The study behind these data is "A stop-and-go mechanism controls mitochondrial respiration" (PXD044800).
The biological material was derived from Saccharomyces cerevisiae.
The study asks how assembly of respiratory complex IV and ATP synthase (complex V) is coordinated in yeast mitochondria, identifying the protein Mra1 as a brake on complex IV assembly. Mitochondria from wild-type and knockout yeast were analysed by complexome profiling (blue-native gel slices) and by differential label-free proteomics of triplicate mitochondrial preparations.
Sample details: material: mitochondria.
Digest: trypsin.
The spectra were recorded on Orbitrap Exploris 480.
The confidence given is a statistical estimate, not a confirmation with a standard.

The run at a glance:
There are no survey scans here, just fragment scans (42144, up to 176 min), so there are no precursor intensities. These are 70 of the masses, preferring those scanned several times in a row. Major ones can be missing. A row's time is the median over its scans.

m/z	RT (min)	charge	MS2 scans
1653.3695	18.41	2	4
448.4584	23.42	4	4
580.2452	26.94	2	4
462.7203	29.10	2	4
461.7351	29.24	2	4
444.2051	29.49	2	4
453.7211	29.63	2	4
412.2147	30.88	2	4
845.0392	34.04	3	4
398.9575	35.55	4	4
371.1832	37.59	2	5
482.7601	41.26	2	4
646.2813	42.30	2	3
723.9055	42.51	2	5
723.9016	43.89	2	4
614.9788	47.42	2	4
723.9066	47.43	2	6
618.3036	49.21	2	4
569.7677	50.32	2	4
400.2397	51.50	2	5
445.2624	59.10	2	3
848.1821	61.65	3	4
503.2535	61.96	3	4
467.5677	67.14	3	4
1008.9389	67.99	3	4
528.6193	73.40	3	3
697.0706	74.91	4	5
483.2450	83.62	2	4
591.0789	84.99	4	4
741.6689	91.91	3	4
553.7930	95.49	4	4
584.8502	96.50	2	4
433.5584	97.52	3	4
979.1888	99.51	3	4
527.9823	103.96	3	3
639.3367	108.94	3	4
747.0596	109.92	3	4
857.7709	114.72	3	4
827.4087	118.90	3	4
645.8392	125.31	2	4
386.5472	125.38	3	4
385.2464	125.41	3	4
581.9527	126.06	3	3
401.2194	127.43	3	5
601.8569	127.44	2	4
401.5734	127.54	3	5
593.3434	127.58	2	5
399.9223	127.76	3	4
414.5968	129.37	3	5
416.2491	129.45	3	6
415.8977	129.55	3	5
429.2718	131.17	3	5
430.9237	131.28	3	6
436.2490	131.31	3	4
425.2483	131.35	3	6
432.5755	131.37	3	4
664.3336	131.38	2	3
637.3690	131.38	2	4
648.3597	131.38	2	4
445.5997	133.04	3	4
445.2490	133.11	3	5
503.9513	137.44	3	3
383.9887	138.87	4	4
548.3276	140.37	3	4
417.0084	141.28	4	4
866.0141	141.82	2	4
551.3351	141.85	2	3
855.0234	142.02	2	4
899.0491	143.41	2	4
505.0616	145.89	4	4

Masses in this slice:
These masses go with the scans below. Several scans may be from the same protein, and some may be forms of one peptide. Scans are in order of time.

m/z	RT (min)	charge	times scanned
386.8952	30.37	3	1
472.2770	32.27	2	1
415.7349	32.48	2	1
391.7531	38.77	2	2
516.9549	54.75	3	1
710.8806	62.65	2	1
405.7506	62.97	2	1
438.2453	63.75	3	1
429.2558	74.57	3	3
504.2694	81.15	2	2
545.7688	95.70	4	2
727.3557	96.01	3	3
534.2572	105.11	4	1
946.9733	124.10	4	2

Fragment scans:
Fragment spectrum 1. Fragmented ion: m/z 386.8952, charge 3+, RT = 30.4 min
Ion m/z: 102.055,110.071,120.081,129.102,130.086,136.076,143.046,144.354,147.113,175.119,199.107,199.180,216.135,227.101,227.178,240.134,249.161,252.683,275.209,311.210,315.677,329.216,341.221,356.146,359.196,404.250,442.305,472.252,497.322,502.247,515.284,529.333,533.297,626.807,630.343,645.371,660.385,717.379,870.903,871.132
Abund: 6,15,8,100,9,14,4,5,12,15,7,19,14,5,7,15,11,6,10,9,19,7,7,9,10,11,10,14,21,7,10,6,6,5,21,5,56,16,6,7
Identified fragments: y1+ = 147.113; y2+ = 275.209; y3+ = 404.250; y4+ = 533.297; y5+ = 630.343; y5++ = 315.677; y6+ = 717.379; y6++ = 359.196; b2+ = 216.135; b3+ = 329.216; b4+ = 442.305; b5+ = 529.333; y1-H2O+ = 129.102; y1-NH3+ = 130.086; y4-H2O+ = 515.284; b2-NH3+ = 199.107; b3-H2O+ = 311.210; internal PEE = 356.146; immonium E = 102.055
Candidate: SKLLSPEEKK, probability 0.99
From: Mitochondrial inner membrane m-AAA protease component YTA12 (YTA12, P40341)

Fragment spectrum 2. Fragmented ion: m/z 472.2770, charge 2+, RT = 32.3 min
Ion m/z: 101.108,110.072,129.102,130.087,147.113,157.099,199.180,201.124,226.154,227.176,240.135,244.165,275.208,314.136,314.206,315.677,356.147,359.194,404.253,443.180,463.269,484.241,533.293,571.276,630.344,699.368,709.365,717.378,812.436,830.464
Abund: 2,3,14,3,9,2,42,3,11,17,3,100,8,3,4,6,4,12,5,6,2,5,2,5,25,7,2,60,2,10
Relative to scan 1, this peptide measures about 215.12 Da lighter. The peaks in common include scan 1's y1+, y2+, y3+, y4+, y5+, y5++, y6+ and y6++. Shifted by that mass: scan 1's b4+ to 227.176 (b2+ here), b5+ to 314.206 (b3+ here).
Identified fragments: y1+ = 147.113; y2+ = 275.208; y3+ = 404.253; y4+ = 533.293; y5+ = 630.344; y5++ = 315.677; y6+ = 717.378; y6++ = 359.194; y7+ = 830.464; b2+ = 227.176; b3+ = 314.206; y1-H2O+ = 129.102; y1-NH3+ = 130.087; y6-H2O+ = 699.368; a2+ = 199.180; prec-H2O++ = 463.269; internal LS = 201.124; internal SPE = 314.136; internal PEE = 356.147; internal SPEE = 443.180; internal PEEK = 484.241; immonium K = 101.108
Candidate: LLSPEEKK, probability 0.99
From: Mitochondrial inner membrane m-AAA protease component YTA12 (YTA12, P40341)

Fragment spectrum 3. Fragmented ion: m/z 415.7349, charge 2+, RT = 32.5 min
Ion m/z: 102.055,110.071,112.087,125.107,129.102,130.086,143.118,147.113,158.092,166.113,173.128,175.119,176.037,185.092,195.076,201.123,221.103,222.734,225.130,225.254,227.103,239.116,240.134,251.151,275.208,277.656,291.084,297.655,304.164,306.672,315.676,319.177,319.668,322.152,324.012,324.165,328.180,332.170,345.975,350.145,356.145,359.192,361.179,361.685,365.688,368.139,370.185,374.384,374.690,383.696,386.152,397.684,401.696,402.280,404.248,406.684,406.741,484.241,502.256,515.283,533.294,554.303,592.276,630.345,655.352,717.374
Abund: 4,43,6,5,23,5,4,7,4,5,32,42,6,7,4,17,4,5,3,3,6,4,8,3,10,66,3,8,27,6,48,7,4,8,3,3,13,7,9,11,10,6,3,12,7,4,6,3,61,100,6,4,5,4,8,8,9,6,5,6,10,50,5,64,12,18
Against scan 2, this peptide measures about 113.08 Da lighter. The peaks in common include scan 2's y1+, y2+, y3+, y4+, y5+, y5++, y6+ and y6++. Moved by the same mass: scan 2's b3+ to 201.123 (b2+ here).
Identified fragments: y1+ = 147.113; y2+ = 275.208; y3+ = 404.248; y4+ = 533.294; y5+ = 630.345; y5++ = 315.676; y6+ = 717.374; y6++ = 359.192; b2+ = 201.123; y1-H2O+ = 129.102; y1-NH3+ = 130.086; y4-H2O+ = 515.283; y5-H2O++ = 306.672; a2+ = 173.128; internal PEE = 356.145; internal PEEK = 484.241; immonium E = 102.055
Candidate: LSPEEKK, probability 0.99
From: Mitochondrial inner membrane m-AAA protease component YTA12 (YTA12, P40341) (or a close relative)

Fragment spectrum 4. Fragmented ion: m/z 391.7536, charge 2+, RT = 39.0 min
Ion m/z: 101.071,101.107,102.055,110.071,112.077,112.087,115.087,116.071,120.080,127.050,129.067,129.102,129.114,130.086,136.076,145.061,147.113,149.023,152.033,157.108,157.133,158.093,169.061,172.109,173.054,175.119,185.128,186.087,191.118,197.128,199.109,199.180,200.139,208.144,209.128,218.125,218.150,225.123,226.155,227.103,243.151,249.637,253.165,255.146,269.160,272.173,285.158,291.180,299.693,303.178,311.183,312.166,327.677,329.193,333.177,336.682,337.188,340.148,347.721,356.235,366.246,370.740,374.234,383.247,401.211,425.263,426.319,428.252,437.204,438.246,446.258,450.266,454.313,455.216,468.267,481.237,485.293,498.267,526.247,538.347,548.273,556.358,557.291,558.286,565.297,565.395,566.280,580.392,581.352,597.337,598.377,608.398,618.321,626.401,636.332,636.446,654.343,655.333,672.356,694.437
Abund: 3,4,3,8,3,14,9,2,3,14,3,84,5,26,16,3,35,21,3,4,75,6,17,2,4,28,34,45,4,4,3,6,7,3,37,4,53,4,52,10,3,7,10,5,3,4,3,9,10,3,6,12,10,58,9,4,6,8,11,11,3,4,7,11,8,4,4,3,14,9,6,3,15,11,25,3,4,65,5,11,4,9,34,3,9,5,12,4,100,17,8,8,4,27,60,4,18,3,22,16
Identified fragments: y1+ = 175.119; y3+ = 329.193; y4+ = 485.293; y4++ = 243.151; y5+ = 598.377; y5++ = 299.693; y6++ = 356.235; b2+ = 185.128; b4+ = 454.313; y1-H2O+ = 157.108; y1-NH3+ = 158.093; y3-H2O+ = 311.183; y3-NH3+ = 312.166; y4-NH3+ = 468.267; y5-NH3+ = 581.352; y5-NH3++ = 291.180; y6-NH3+ = 694.437; y6-NH3++ = 347.721; a2+ = 157.133; a4+ = 426.319; immonium R-NH3 = 112.087; immonium R = 129.114
Candidate: ALLRPGR, probability 0.95
From: Mitochondrial inner membrane m-AAA protease component YTA12 (YTA12, P40341) (or a close relative)

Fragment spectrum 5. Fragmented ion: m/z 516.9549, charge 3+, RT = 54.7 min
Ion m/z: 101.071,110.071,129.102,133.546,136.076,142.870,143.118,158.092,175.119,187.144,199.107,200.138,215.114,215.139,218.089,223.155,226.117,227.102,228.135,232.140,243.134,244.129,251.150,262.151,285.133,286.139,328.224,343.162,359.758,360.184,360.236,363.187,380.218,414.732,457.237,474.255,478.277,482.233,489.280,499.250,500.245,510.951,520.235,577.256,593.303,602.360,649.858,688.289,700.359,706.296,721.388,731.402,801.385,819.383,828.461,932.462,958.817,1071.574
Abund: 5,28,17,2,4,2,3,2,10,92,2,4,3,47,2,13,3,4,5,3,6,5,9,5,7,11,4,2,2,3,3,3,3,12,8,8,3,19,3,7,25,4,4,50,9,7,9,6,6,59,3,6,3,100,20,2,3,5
Identified fragments: y3+ = 360.236; y4+ = 489.280; y5+ = 602.360; y6+ = 731.402; y7+ = 828.461; y7++ = 414.732; y9+ = 1071.574; y11++ = 649.858; b2+ = 251.150; b4+ = 478.277; b5+ = 593.303; b6+ = 721.388; b8++ = 474.255; y1-H2O+ = 129.102; a2+ = 223.155; prec-H2O+++ = 510.951; internal NID = 343.162; immonium H = 110.071
Candidate: HINIDKPELEGRK, probability 0.99
From: Mitochondrial inner membrane m-AAA protease component YTA12 (YTA12, P40341)
Likely also present: TLLEGEESR [z=2] - y1+ = 175.119; b2+ = 215.139; y2+ = 262.151; b3+ = 328.224; y4+ = 520.235; y5+ = 577.256; y6+ = 706.296; y7+ = 819.383; y8+ = 932.462

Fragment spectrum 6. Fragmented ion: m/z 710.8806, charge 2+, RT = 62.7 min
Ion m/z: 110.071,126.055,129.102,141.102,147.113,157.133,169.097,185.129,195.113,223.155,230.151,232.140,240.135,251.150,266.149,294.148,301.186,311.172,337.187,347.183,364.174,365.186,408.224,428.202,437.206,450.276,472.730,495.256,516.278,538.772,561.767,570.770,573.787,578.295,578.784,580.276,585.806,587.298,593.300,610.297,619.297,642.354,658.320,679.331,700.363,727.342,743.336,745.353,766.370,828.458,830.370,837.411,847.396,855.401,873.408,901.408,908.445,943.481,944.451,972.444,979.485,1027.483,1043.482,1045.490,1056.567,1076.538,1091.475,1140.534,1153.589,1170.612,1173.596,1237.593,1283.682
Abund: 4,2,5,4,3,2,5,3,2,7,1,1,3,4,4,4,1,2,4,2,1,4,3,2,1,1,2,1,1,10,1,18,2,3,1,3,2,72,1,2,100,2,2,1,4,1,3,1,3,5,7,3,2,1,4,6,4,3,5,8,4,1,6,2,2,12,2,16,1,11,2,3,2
Compared with scan 5, the neutral mass is about 128.10 Da lighter. Shared peaks include that scan's b2+ and b5+. Moved by the same mass, divided by the ion's charge: that scan's y3+ to 232.140 (y2+ here), y7+ to 700.363 (y6+ here), y9+ to 943.481 (y8+ here), y11++ to 585.806 (y10++ here).
Identified fragments: y2+ = 232.140; y6+ = 700.363; y7+ = 828.458; y8+ = 943.481; y9+ = 1056.567; y10+ = 1170.612; y10++ = 585.806; y11+ = 1283.682; y11++ = 642.354; b2+ = 251.150; b5+ = 593.300; y10-NH3+ = 1153.589; b3-H2O+ = 347.183; a2+ = 223.155; immonium H = 110.071
Candidate: HINIDKPELEGR, probability 0.85; none of these, probability 0.15
From: Mitochondrial inner membrane m-AAA protease component YTA12 (YTA12, P40341)

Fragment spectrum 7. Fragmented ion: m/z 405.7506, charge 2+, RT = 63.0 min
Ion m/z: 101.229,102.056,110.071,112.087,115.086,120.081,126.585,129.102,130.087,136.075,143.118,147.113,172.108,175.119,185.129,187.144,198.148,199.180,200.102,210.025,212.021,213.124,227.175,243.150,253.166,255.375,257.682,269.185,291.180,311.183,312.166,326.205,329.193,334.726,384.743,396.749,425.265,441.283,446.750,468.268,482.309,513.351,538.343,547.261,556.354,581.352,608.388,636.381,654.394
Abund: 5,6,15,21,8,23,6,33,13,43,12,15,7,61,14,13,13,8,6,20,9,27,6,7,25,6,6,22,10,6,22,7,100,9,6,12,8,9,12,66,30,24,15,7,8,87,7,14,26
Against scan 4, this peptide measures about 27.99 Da heavier. The peaks in common include scan 4's y1+, y3+ and y4++. Shifted by that mass: scan 4's b2+ to 213.124, b4+ to 482.309.
Identified fragments: y1+ = 175.119; y3+ = 329.193; y4++ = 243.150; b2+ = 213.124; b3+ = 326.205; b4+ = 482.309; b6+ = 636.381; y3-H2O+ = 311.183; y3-NH3+ = 312.166; y4-NH3+ = 468.268; y5-NH3+ = 581.352; y5-NH3++ = 291.180; a2+ = 185.129; a6+ = 608.388; prec-H2O++ = 396.749; internal LL-CO = 199.180; internal LL = 227.175; immonium R-NH3 = 112.087
Candidate: [+27.9949]-ALLRPGR, probability 0.85; none of these, probability 0.15
From: Mitochondrial inner membrane m-AAA protease component YTA12 (YTA12, P40341) (or a close relative)

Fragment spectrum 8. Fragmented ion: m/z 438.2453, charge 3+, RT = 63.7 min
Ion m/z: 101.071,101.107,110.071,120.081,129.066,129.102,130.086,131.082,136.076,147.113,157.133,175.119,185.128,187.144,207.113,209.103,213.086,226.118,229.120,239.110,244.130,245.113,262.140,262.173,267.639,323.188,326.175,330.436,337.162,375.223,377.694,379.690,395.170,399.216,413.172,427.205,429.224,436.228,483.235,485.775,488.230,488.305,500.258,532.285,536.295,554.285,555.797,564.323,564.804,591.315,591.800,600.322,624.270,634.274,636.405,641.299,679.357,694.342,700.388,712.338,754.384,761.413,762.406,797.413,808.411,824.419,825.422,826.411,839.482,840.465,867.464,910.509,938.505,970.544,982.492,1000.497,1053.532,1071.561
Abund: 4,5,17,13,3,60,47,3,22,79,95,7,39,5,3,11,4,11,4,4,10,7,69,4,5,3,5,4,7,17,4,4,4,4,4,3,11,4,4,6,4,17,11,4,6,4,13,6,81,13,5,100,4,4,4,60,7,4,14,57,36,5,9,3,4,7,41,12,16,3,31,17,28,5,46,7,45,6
Identified fragments: y1+ = 147.113; y2+ = 262.140; y3+ = 375.223; y4+ = 488.305; y6+ = 700.388; y9++ = 536.295; y10++ = 564.804; y11++ = 600.322; b2+ = 185.128; b8+ = 825.422; b9+ = 938.505; y1-H2O+ = 129.102; y1-NH3+ = 130.086; y2-H2O+ = 244.130; y2-NH3+ = 245.113; y10-H2O++ = 555.797; y11-H2O++ = 591.315; a2+ = 157.133; a9+ = 910.509; internal AG-CO = 101.071; internal AG = 129.066; internal PD = 213.086; internal DI = 229.120; internal GTNR = 429.224; internal NRPD = 483.235; internal PDILD = 554.285; immonium K = 101.107
Candidate: LAGTNRPDILDK, probability 0.99
From: Mitochondrial inner membrane m-AAA protease component YTA12 (YTA12, P40341)

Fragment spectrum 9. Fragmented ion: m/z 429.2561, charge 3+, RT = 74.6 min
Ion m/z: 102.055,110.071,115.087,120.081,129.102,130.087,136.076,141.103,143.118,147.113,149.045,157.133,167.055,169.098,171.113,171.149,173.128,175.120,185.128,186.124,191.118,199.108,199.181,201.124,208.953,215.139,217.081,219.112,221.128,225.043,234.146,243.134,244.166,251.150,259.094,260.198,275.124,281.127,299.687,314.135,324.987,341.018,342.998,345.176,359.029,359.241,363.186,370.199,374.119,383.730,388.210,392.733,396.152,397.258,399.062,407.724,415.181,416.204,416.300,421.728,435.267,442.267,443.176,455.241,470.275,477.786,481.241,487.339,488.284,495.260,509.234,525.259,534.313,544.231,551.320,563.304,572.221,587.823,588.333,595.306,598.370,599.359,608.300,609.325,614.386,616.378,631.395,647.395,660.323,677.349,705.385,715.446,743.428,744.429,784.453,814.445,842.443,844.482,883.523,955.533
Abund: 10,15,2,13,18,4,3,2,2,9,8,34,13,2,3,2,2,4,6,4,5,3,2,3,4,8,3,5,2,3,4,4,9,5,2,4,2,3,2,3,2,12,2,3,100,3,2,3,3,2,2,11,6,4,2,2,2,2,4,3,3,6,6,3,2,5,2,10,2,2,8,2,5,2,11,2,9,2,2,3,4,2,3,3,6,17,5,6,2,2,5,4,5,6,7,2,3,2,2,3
Identified fragments: y1+ = 147.113; y2+ = 260.198; y3+ = 397.258; y4+ = 534.313; y5+ = 647.395; y6+ = 784.453; y6++ = 392.733; y7+ = 883.523; y7++ = 442.267; y8++ = 477.786; y9++ = 551.320; b2+ = 185.128; y1-H2O+ = 129.102; y1-NH3+ = 130.087; a2+ = 157.133; internal HLH = 388.210; internal FAVH = 455.241; immonium H = 110.071; immonium F = 120.081
Candidate: AIFAVHLHHLK, probability 0.99
From: Mitochondrial inner membrane m-AAA protease component YTA12 (YTA12, P40341)

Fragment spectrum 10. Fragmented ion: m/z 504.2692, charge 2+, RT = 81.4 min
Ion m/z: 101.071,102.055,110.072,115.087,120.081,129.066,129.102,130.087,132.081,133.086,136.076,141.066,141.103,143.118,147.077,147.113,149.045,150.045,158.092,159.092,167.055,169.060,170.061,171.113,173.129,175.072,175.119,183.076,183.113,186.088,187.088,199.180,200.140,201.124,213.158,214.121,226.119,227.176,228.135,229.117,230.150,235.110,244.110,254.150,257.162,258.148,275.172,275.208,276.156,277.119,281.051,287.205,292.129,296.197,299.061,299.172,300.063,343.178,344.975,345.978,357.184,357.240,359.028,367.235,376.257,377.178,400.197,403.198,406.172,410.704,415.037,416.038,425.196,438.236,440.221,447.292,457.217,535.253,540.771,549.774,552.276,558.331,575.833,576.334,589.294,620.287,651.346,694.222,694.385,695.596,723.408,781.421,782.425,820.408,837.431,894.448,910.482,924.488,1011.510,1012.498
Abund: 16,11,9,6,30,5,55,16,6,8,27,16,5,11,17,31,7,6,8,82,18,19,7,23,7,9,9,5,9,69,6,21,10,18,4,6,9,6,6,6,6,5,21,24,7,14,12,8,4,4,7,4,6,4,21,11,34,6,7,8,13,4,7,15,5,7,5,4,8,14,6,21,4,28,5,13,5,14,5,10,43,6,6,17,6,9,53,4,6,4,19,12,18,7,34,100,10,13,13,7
Identified fragments: y1+ = 147.113; y2+ = 275.172; y3+ = 438.236; y4+ = 552.276; y5+ = 651.346; y6+ = 837.431; y7+ = 894.448; b2+ = 171.113; y1-H2O+ = 129.102; y1-NH3+ = 130.087; y2-H2O+ = 257.162; y2-NH3+ = 258.148; y4-NH3+ = 535.253; y6-NH3+ = 820.408; y6-NH3++ = 410.704; a2+ = 143.118; internal GWV = 343.178; internal WVN = 400.197; internal NYQ = 406.172; internal GWVN = 457.217; immonium Q = 101.071; immonium Y = 136.076; immonium W = 159.092
Candidate: IGWVNYQK, probability 0.99
From: Mitochondrial inner membrane m-AAA protease component YTA12 (YTA12, P40341)

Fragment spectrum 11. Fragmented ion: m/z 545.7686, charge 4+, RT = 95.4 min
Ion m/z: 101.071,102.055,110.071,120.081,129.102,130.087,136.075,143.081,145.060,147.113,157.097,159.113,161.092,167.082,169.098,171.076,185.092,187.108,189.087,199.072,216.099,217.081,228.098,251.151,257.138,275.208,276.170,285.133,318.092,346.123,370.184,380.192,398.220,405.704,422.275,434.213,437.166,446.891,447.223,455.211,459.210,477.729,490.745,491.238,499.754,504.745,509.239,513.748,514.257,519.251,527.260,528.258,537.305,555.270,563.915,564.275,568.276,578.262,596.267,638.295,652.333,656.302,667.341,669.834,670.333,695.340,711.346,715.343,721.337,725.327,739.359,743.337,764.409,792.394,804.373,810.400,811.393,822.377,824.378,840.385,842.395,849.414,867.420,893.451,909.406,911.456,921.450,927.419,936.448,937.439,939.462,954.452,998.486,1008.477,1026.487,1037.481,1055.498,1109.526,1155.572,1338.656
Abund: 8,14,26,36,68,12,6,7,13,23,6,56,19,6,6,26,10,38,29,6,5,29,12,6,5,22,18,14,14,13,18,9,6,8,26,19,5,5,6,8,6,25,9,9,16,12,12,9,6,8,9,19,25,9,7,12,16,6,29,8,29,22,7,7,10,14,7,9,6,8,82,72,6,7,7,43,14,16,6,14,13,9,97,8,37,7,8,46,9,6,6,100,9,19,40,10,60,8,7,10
Identified fragments: y1+ = 147.113; y2+ = 275.208; y3+ = 422.275; y4+ = 537.305; y5+ = 652.333; y6+ = 739.359; y6++ = 370.184; y7+ = 810.400; y7++ = 405.704; y8+ = 867.420; y8++ = 434.213; y9+ = 954.452; y9++ = 477.729; y10+ = 1055.498; y10++ = 528.258; y13+ = 1338.656; y13++ = 669.834; y13+++ = 446.891; b2+ = 187.108; b6+ = 695.340; b7+ = 842.395; b8+ = 939.462; b9+ = 1026.487; b9++ = 513.748; b16++ = 822.377; y1-H2O+ = 129.102; y1-NH3+ = 130.087; y7-H2O+ = 792.394; y8-H2O+ = 849.414; y9-H2O+ = 936.448; y9-NH3+ = 937.439; y10-H2O+ = 1037.481; y10-H2O++ = 519.251; b2-H2O+ = 169.098; b8-H2O+ = 921.450; b9-H2O+ = 1008.477; b9-H2O++ = 504.745; a2+ = 159.113; a6+ = 667.341; internal SG = 145.060; internal PS-CO = 157.097; internal TS-CO = 161.092; internal PS-H2O = 167.082; internal TS-H2O = 171.076; internal PS = 185.092; internal TS = 189.087; internal SE-H2O = 199.072; internal SGA = 216.099; internal SE = 217.081; internal LH = 251.151; internal HF-CO = 257.138; internal FK = 276.170; internal HF = 285.133; internal SDD = 318.092; internal SEE = 346.123; internal ELH = 380.192; internal LHF = 398.220; internal SEEL = 459.210; internal EELH = 509.239; internal ELHF = 527.260; immonium E = 102.055; immonium H = 110.071; immonium F = 120.081; y13+++ isotope = 447.223; y13++ isotope = 670.333
Candidate: VSEELHFPSVTSGASDDFKK, probability 0.99
From: Mitochondrial inner membrane m-AAA protease component YTA12 (YTA12, P40341)

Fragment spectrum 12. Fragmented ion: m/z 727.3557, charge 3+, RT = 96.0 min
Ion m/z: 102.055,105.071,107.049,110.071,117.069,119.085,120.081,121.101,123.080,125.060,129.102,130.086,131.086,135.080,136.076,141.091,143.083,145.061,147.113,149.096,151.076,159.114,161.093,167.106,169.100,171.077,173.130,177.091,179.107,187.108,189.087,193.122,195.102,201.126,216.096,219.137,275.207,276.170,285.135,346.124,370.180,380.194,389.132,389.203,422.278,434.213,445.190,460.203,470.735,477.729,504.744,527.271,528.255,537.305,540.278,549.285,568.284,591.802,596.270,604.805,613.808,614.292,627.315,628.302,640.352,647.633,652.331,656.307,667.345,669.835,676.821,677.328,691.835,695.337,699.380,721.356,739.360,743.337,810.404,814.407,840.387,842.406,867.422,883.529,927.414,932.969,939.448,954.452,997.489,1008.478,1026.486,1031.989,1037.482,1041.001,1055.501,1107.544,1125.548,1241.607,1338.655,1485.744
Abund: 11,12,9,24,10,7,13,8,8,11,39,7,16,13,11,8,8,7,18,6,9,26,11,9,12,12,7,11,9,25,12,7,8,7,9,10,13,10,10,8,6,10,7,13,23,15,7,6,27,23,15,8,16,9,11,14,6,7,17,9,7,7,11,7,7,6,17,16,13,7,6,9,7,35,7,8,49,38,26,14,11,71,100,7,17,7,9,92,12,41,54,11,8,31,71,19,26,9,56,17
Same neutral mass as scan 11, at another charge. Recurring here: that scan's y8+, y8++, y9+, y9++, y10+, y10++, y13+ and y13++.
Identified fragments: y1+ = 147.113; y2+ = 275.207; y3+ = 422.278; y4+ = 537.305; y5+ = 652.331; y6+ = 739.360; y6++ = 370.180; y7+ = 810.404; y8+ = 867.422; y8++ = 434.213; y9+ = 954.452; y9++ = 477.729; y10+ = 1055.501; y10++ = 528.255; y12+ = 1241.607; y13+ = 1338.655; y13++ = 669.835; y14+ = 1485.744; y17++ = 932.969; y18++ = 997.489; y19++ = 1041.001; b2+ = 187.108; b4+ = 445.190; b6+ = 695.337; b7+ = 842.406; b8+ = 939.448; b9+ = 1026.486; b10+ = 1125.548; b11++ = 613.808; b14++ = 721.356; y1-H2O+ = 129.102; y1-NH3+ = 130.086; y10-H2O+ = 1037.482; y19-H2O++ = 1031.989; b2-H2O+ = 169.100; b6-H2O+ = 677.328; b9-H2O+ = 1008.478; b9-H2O++ = 504.744; b10-H2O+ = 1107.544; b11-H2O++ = 604.805; b13-H2O++ = 676.821; a2+ = 159.114; a6+ = 667.345; a7+ = 814.407; internal SG = 145.061; internal TS-CO = 161.093; internal TS-H2O = 171.077; internal TS = 189.087; internal SGA = 216.096; internal FK = 276.170; internal HF = 285.135; internal SEE = 346.124; internal ELH = 380.194; internal ASDD = 389.132; immonium E = 102.055; immonium H = 110.071; immonium F = 120.081
Candidate: VSEELHFPSVTSGASDDFKK, probability 0.99
From: Mitochondrial inner membrane m-AAA protease component YTA12 (YTA12, P40341)

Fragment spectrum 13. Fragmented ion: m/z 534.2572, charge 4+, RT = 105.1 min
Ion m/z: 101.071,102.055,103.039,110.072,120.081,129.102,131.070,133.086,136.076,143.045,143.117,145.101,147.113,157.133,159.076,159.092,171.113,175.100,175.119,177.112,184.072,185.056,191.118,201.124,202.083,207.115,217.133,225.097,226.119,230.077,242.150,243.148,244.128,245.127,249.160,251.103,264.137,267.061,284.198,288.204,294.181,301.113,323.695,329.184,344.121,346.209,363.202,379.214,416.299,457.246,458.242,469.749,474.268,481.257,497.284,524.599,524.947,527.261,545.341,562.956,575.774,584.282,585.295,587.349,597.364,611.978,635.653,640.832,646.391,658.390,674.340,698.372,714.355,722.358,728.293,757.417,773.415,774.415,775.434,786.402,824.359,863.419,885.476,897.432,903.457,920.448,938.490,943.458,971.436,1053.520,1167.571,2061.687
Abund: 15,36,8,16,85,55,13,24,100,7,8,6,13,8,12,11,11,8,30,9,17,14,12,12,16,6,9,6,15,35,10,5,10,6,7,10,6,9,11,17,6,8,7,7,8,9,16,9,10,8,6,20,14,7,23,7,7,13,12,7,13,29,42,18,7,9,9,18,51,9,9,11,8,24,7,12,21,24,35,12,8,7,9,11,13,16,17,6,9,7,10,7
Identified fragments: y1+ = 175.119; y2+ = 288.204; y3+ = 416.299; y4+ = 545.341; y5+ = 646.391; y5++ = 323.695; y6+ = 775.434; y7+ = 938.490; y7++ = 469.749; y8+ = 1053.520; y8++ = 527.261; y9+ = 1167.571; y9++ = 584.282; y10++ = 640.832; y11++ = 722.358; y12++ = 786.402; y12+++ = 524.599; y13+++ = 562.956; y14+++ = 611.978; y15+++ = 635.653; b2+ = 230.077; b3+ = 301.113; y6-H2O+ = 757.417; y6-H2O++ = 379.214; y9-NH3++ = 575.774; b16-H2O++ = 971.436; a2+ = 202.083; internal DK = 244.128; immonium E = 102.055; immonium F = 120.081; immonium Y = 136.076
Candidate: NDAFDKYLNDYETEKIR, probability 0.99
From: Mitochondrial inner membrane m-AAA protease component YTA12 (YTA12, P40341)

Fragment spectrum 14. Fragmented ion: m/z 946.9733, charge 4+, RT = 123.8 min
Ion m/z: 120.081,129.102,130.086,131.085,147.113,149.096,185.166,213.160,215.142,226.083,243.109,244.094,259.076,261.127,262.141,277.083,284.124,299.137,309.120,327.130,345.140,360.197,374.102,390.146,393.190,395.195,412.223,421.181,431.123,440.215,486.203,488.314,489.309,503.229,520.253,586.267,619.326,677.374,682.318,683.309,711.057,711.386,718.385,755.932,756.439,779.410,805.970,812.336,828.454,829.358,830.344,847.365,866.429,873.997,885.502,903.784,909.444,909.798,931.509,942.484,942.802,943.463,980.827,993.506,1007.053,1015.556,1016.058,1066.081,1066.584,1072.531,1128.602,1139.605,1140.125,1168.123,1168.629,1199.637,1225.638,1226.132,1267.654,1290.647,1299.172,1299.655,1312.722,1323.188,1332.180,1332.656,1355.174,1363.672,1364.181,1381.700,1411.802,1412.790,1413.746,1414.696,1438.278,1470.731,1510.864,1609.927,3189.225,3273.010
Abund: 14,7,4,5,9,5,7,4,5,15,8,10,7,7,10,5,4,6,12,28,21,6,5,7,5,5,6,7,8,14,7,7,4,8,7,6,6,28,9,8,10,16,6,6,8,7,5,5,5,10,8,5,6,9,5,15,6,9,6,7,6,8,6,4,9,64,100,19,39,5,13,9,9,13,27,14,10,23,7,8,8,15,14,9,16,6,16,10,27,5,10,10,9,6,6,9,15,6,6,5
Relative to scan 8, the neutral mass is about 2472.15 Da heavier. The peaks in common include that scan's y1+, y2+ and y4+.
Identified fragments: y1+ = 147.113; y2+ = 262.141; y4+ = 488.314; y10+ = 1128.602; y11+ = 1199.637; y12+ = 1312.722; y13+ = 1411.802; y14+ = 1510.864; y14++ = 755.932; y15+ = 1609.927; y16++ = 873.997; y17++ = 931.509; y19++ = 1015.556; y19+++ = 677.374; y20++ = 1066.081; y20+++ = 711.057; y21++ = 1139.605; y22++ = 1168.123; y23++ = 1225.638; y24++ = 1299.172; y24+++ = 866.429; y25++ = 1363.672; y25+++ = 909.444; y26+++ = 942.484; b2+ = 244.094; b3+ = 345.140; b7+ = 847.365; y1-H2O+ = 129.102; y1-NH3+ = 130.086; y19-NH3++ = 1007.053; y24-NH3++ = 1290.647; y25-NH3++ = 1355.174; b2-H2O+ = 226.083; b3-H2O+ = 327.130; b4-H2O+ = 440.215; b6-H2O+ = 682.318; b6-NH3+ = 683.309; b7-H2O+ = 829.358; b7-NH3+ = 830.344; internal LV-CO = 185.166; internal LV = 213.160; internal NQ = 243.109; internal EM[+15.9949]-H2O = 259.076; internal M[+15.9949]L = 261.127; internal EM[+15.9949] = 277.083; internal PAD = 284.124; internal M[+15.9949]LV = 360.197; internal NQM[+15.9949] = 390.146; internal PADH = 421.181; internal LNQM[+15.9949] = 503.229; internal PADHV = 520.253; immonium F = 120.081; y20+++ isotope = 711.386; y14++ isotope = 756.439; y19++ isotope = 1016.058; y20++ isotope = 1066.584; y22++ isotope = 1168.629; y23++ isotope = 1226.132; y25++ isotope = 1364.181
Candidate: ENTLNQM[+15.9949]LVEM[+15.9949]DGFTPADHVVVLAGTNRPDILDK, probability 0.90
From: Mitochondrial inner membrane m-AAA protease component YTA12 (YTA12, P40341)

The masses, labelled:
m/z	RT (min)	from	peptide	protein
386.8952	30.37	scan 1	SKLLSPEEKK	YTA12
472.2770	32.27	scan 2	LLSPEEKK	YTA12
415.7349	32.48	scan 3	LSPEEKK	YTA12 (or a close relative)
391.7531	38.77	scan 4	ALLRPGR	YTA12 (or a close relative)
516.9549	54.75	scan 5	HINIDKPELEGRK	YTA12
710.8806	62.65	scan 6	HINIDKPELEGR	YTA12
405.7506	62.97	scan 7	[+27.9949]-ALLRPGR	YTA12 (or a close relative)
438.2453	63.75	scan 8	LAGTNRPDILDK	YTA12
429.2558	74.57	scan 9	AIFAVHLHHLK	YTA12
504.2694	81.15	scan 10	IGWVNYQK	YTA12
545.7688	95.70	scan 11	VSEELHFPSVTSGASDDFKK	YTA12
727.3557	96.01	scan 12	VSEELHFPSVTSGASDDFKK	YTA12
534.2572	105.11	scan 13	NDAFDKYLNDYETEKIR	YTA12
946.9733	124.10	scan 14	ENTLNQM[+15.9949]LVEM[+15.9949]DGFTPADHVVVLAGTNRPDILDK	YTA12

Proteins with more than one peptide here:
- Scans 1, 2, 3, 4, 5, 6, 7, 8, 9, 10, 11, 12, 13 and 14: 12 peptides of Mitochondrial inner membrane m-AAA protease component YTA12 (YTA12, P40341). These scans cover residues 469-509, 513-536, 599-608, 673-692, 710-717 and 792-808 of its 825 residues. 2 of the peptides could also come from a close relative.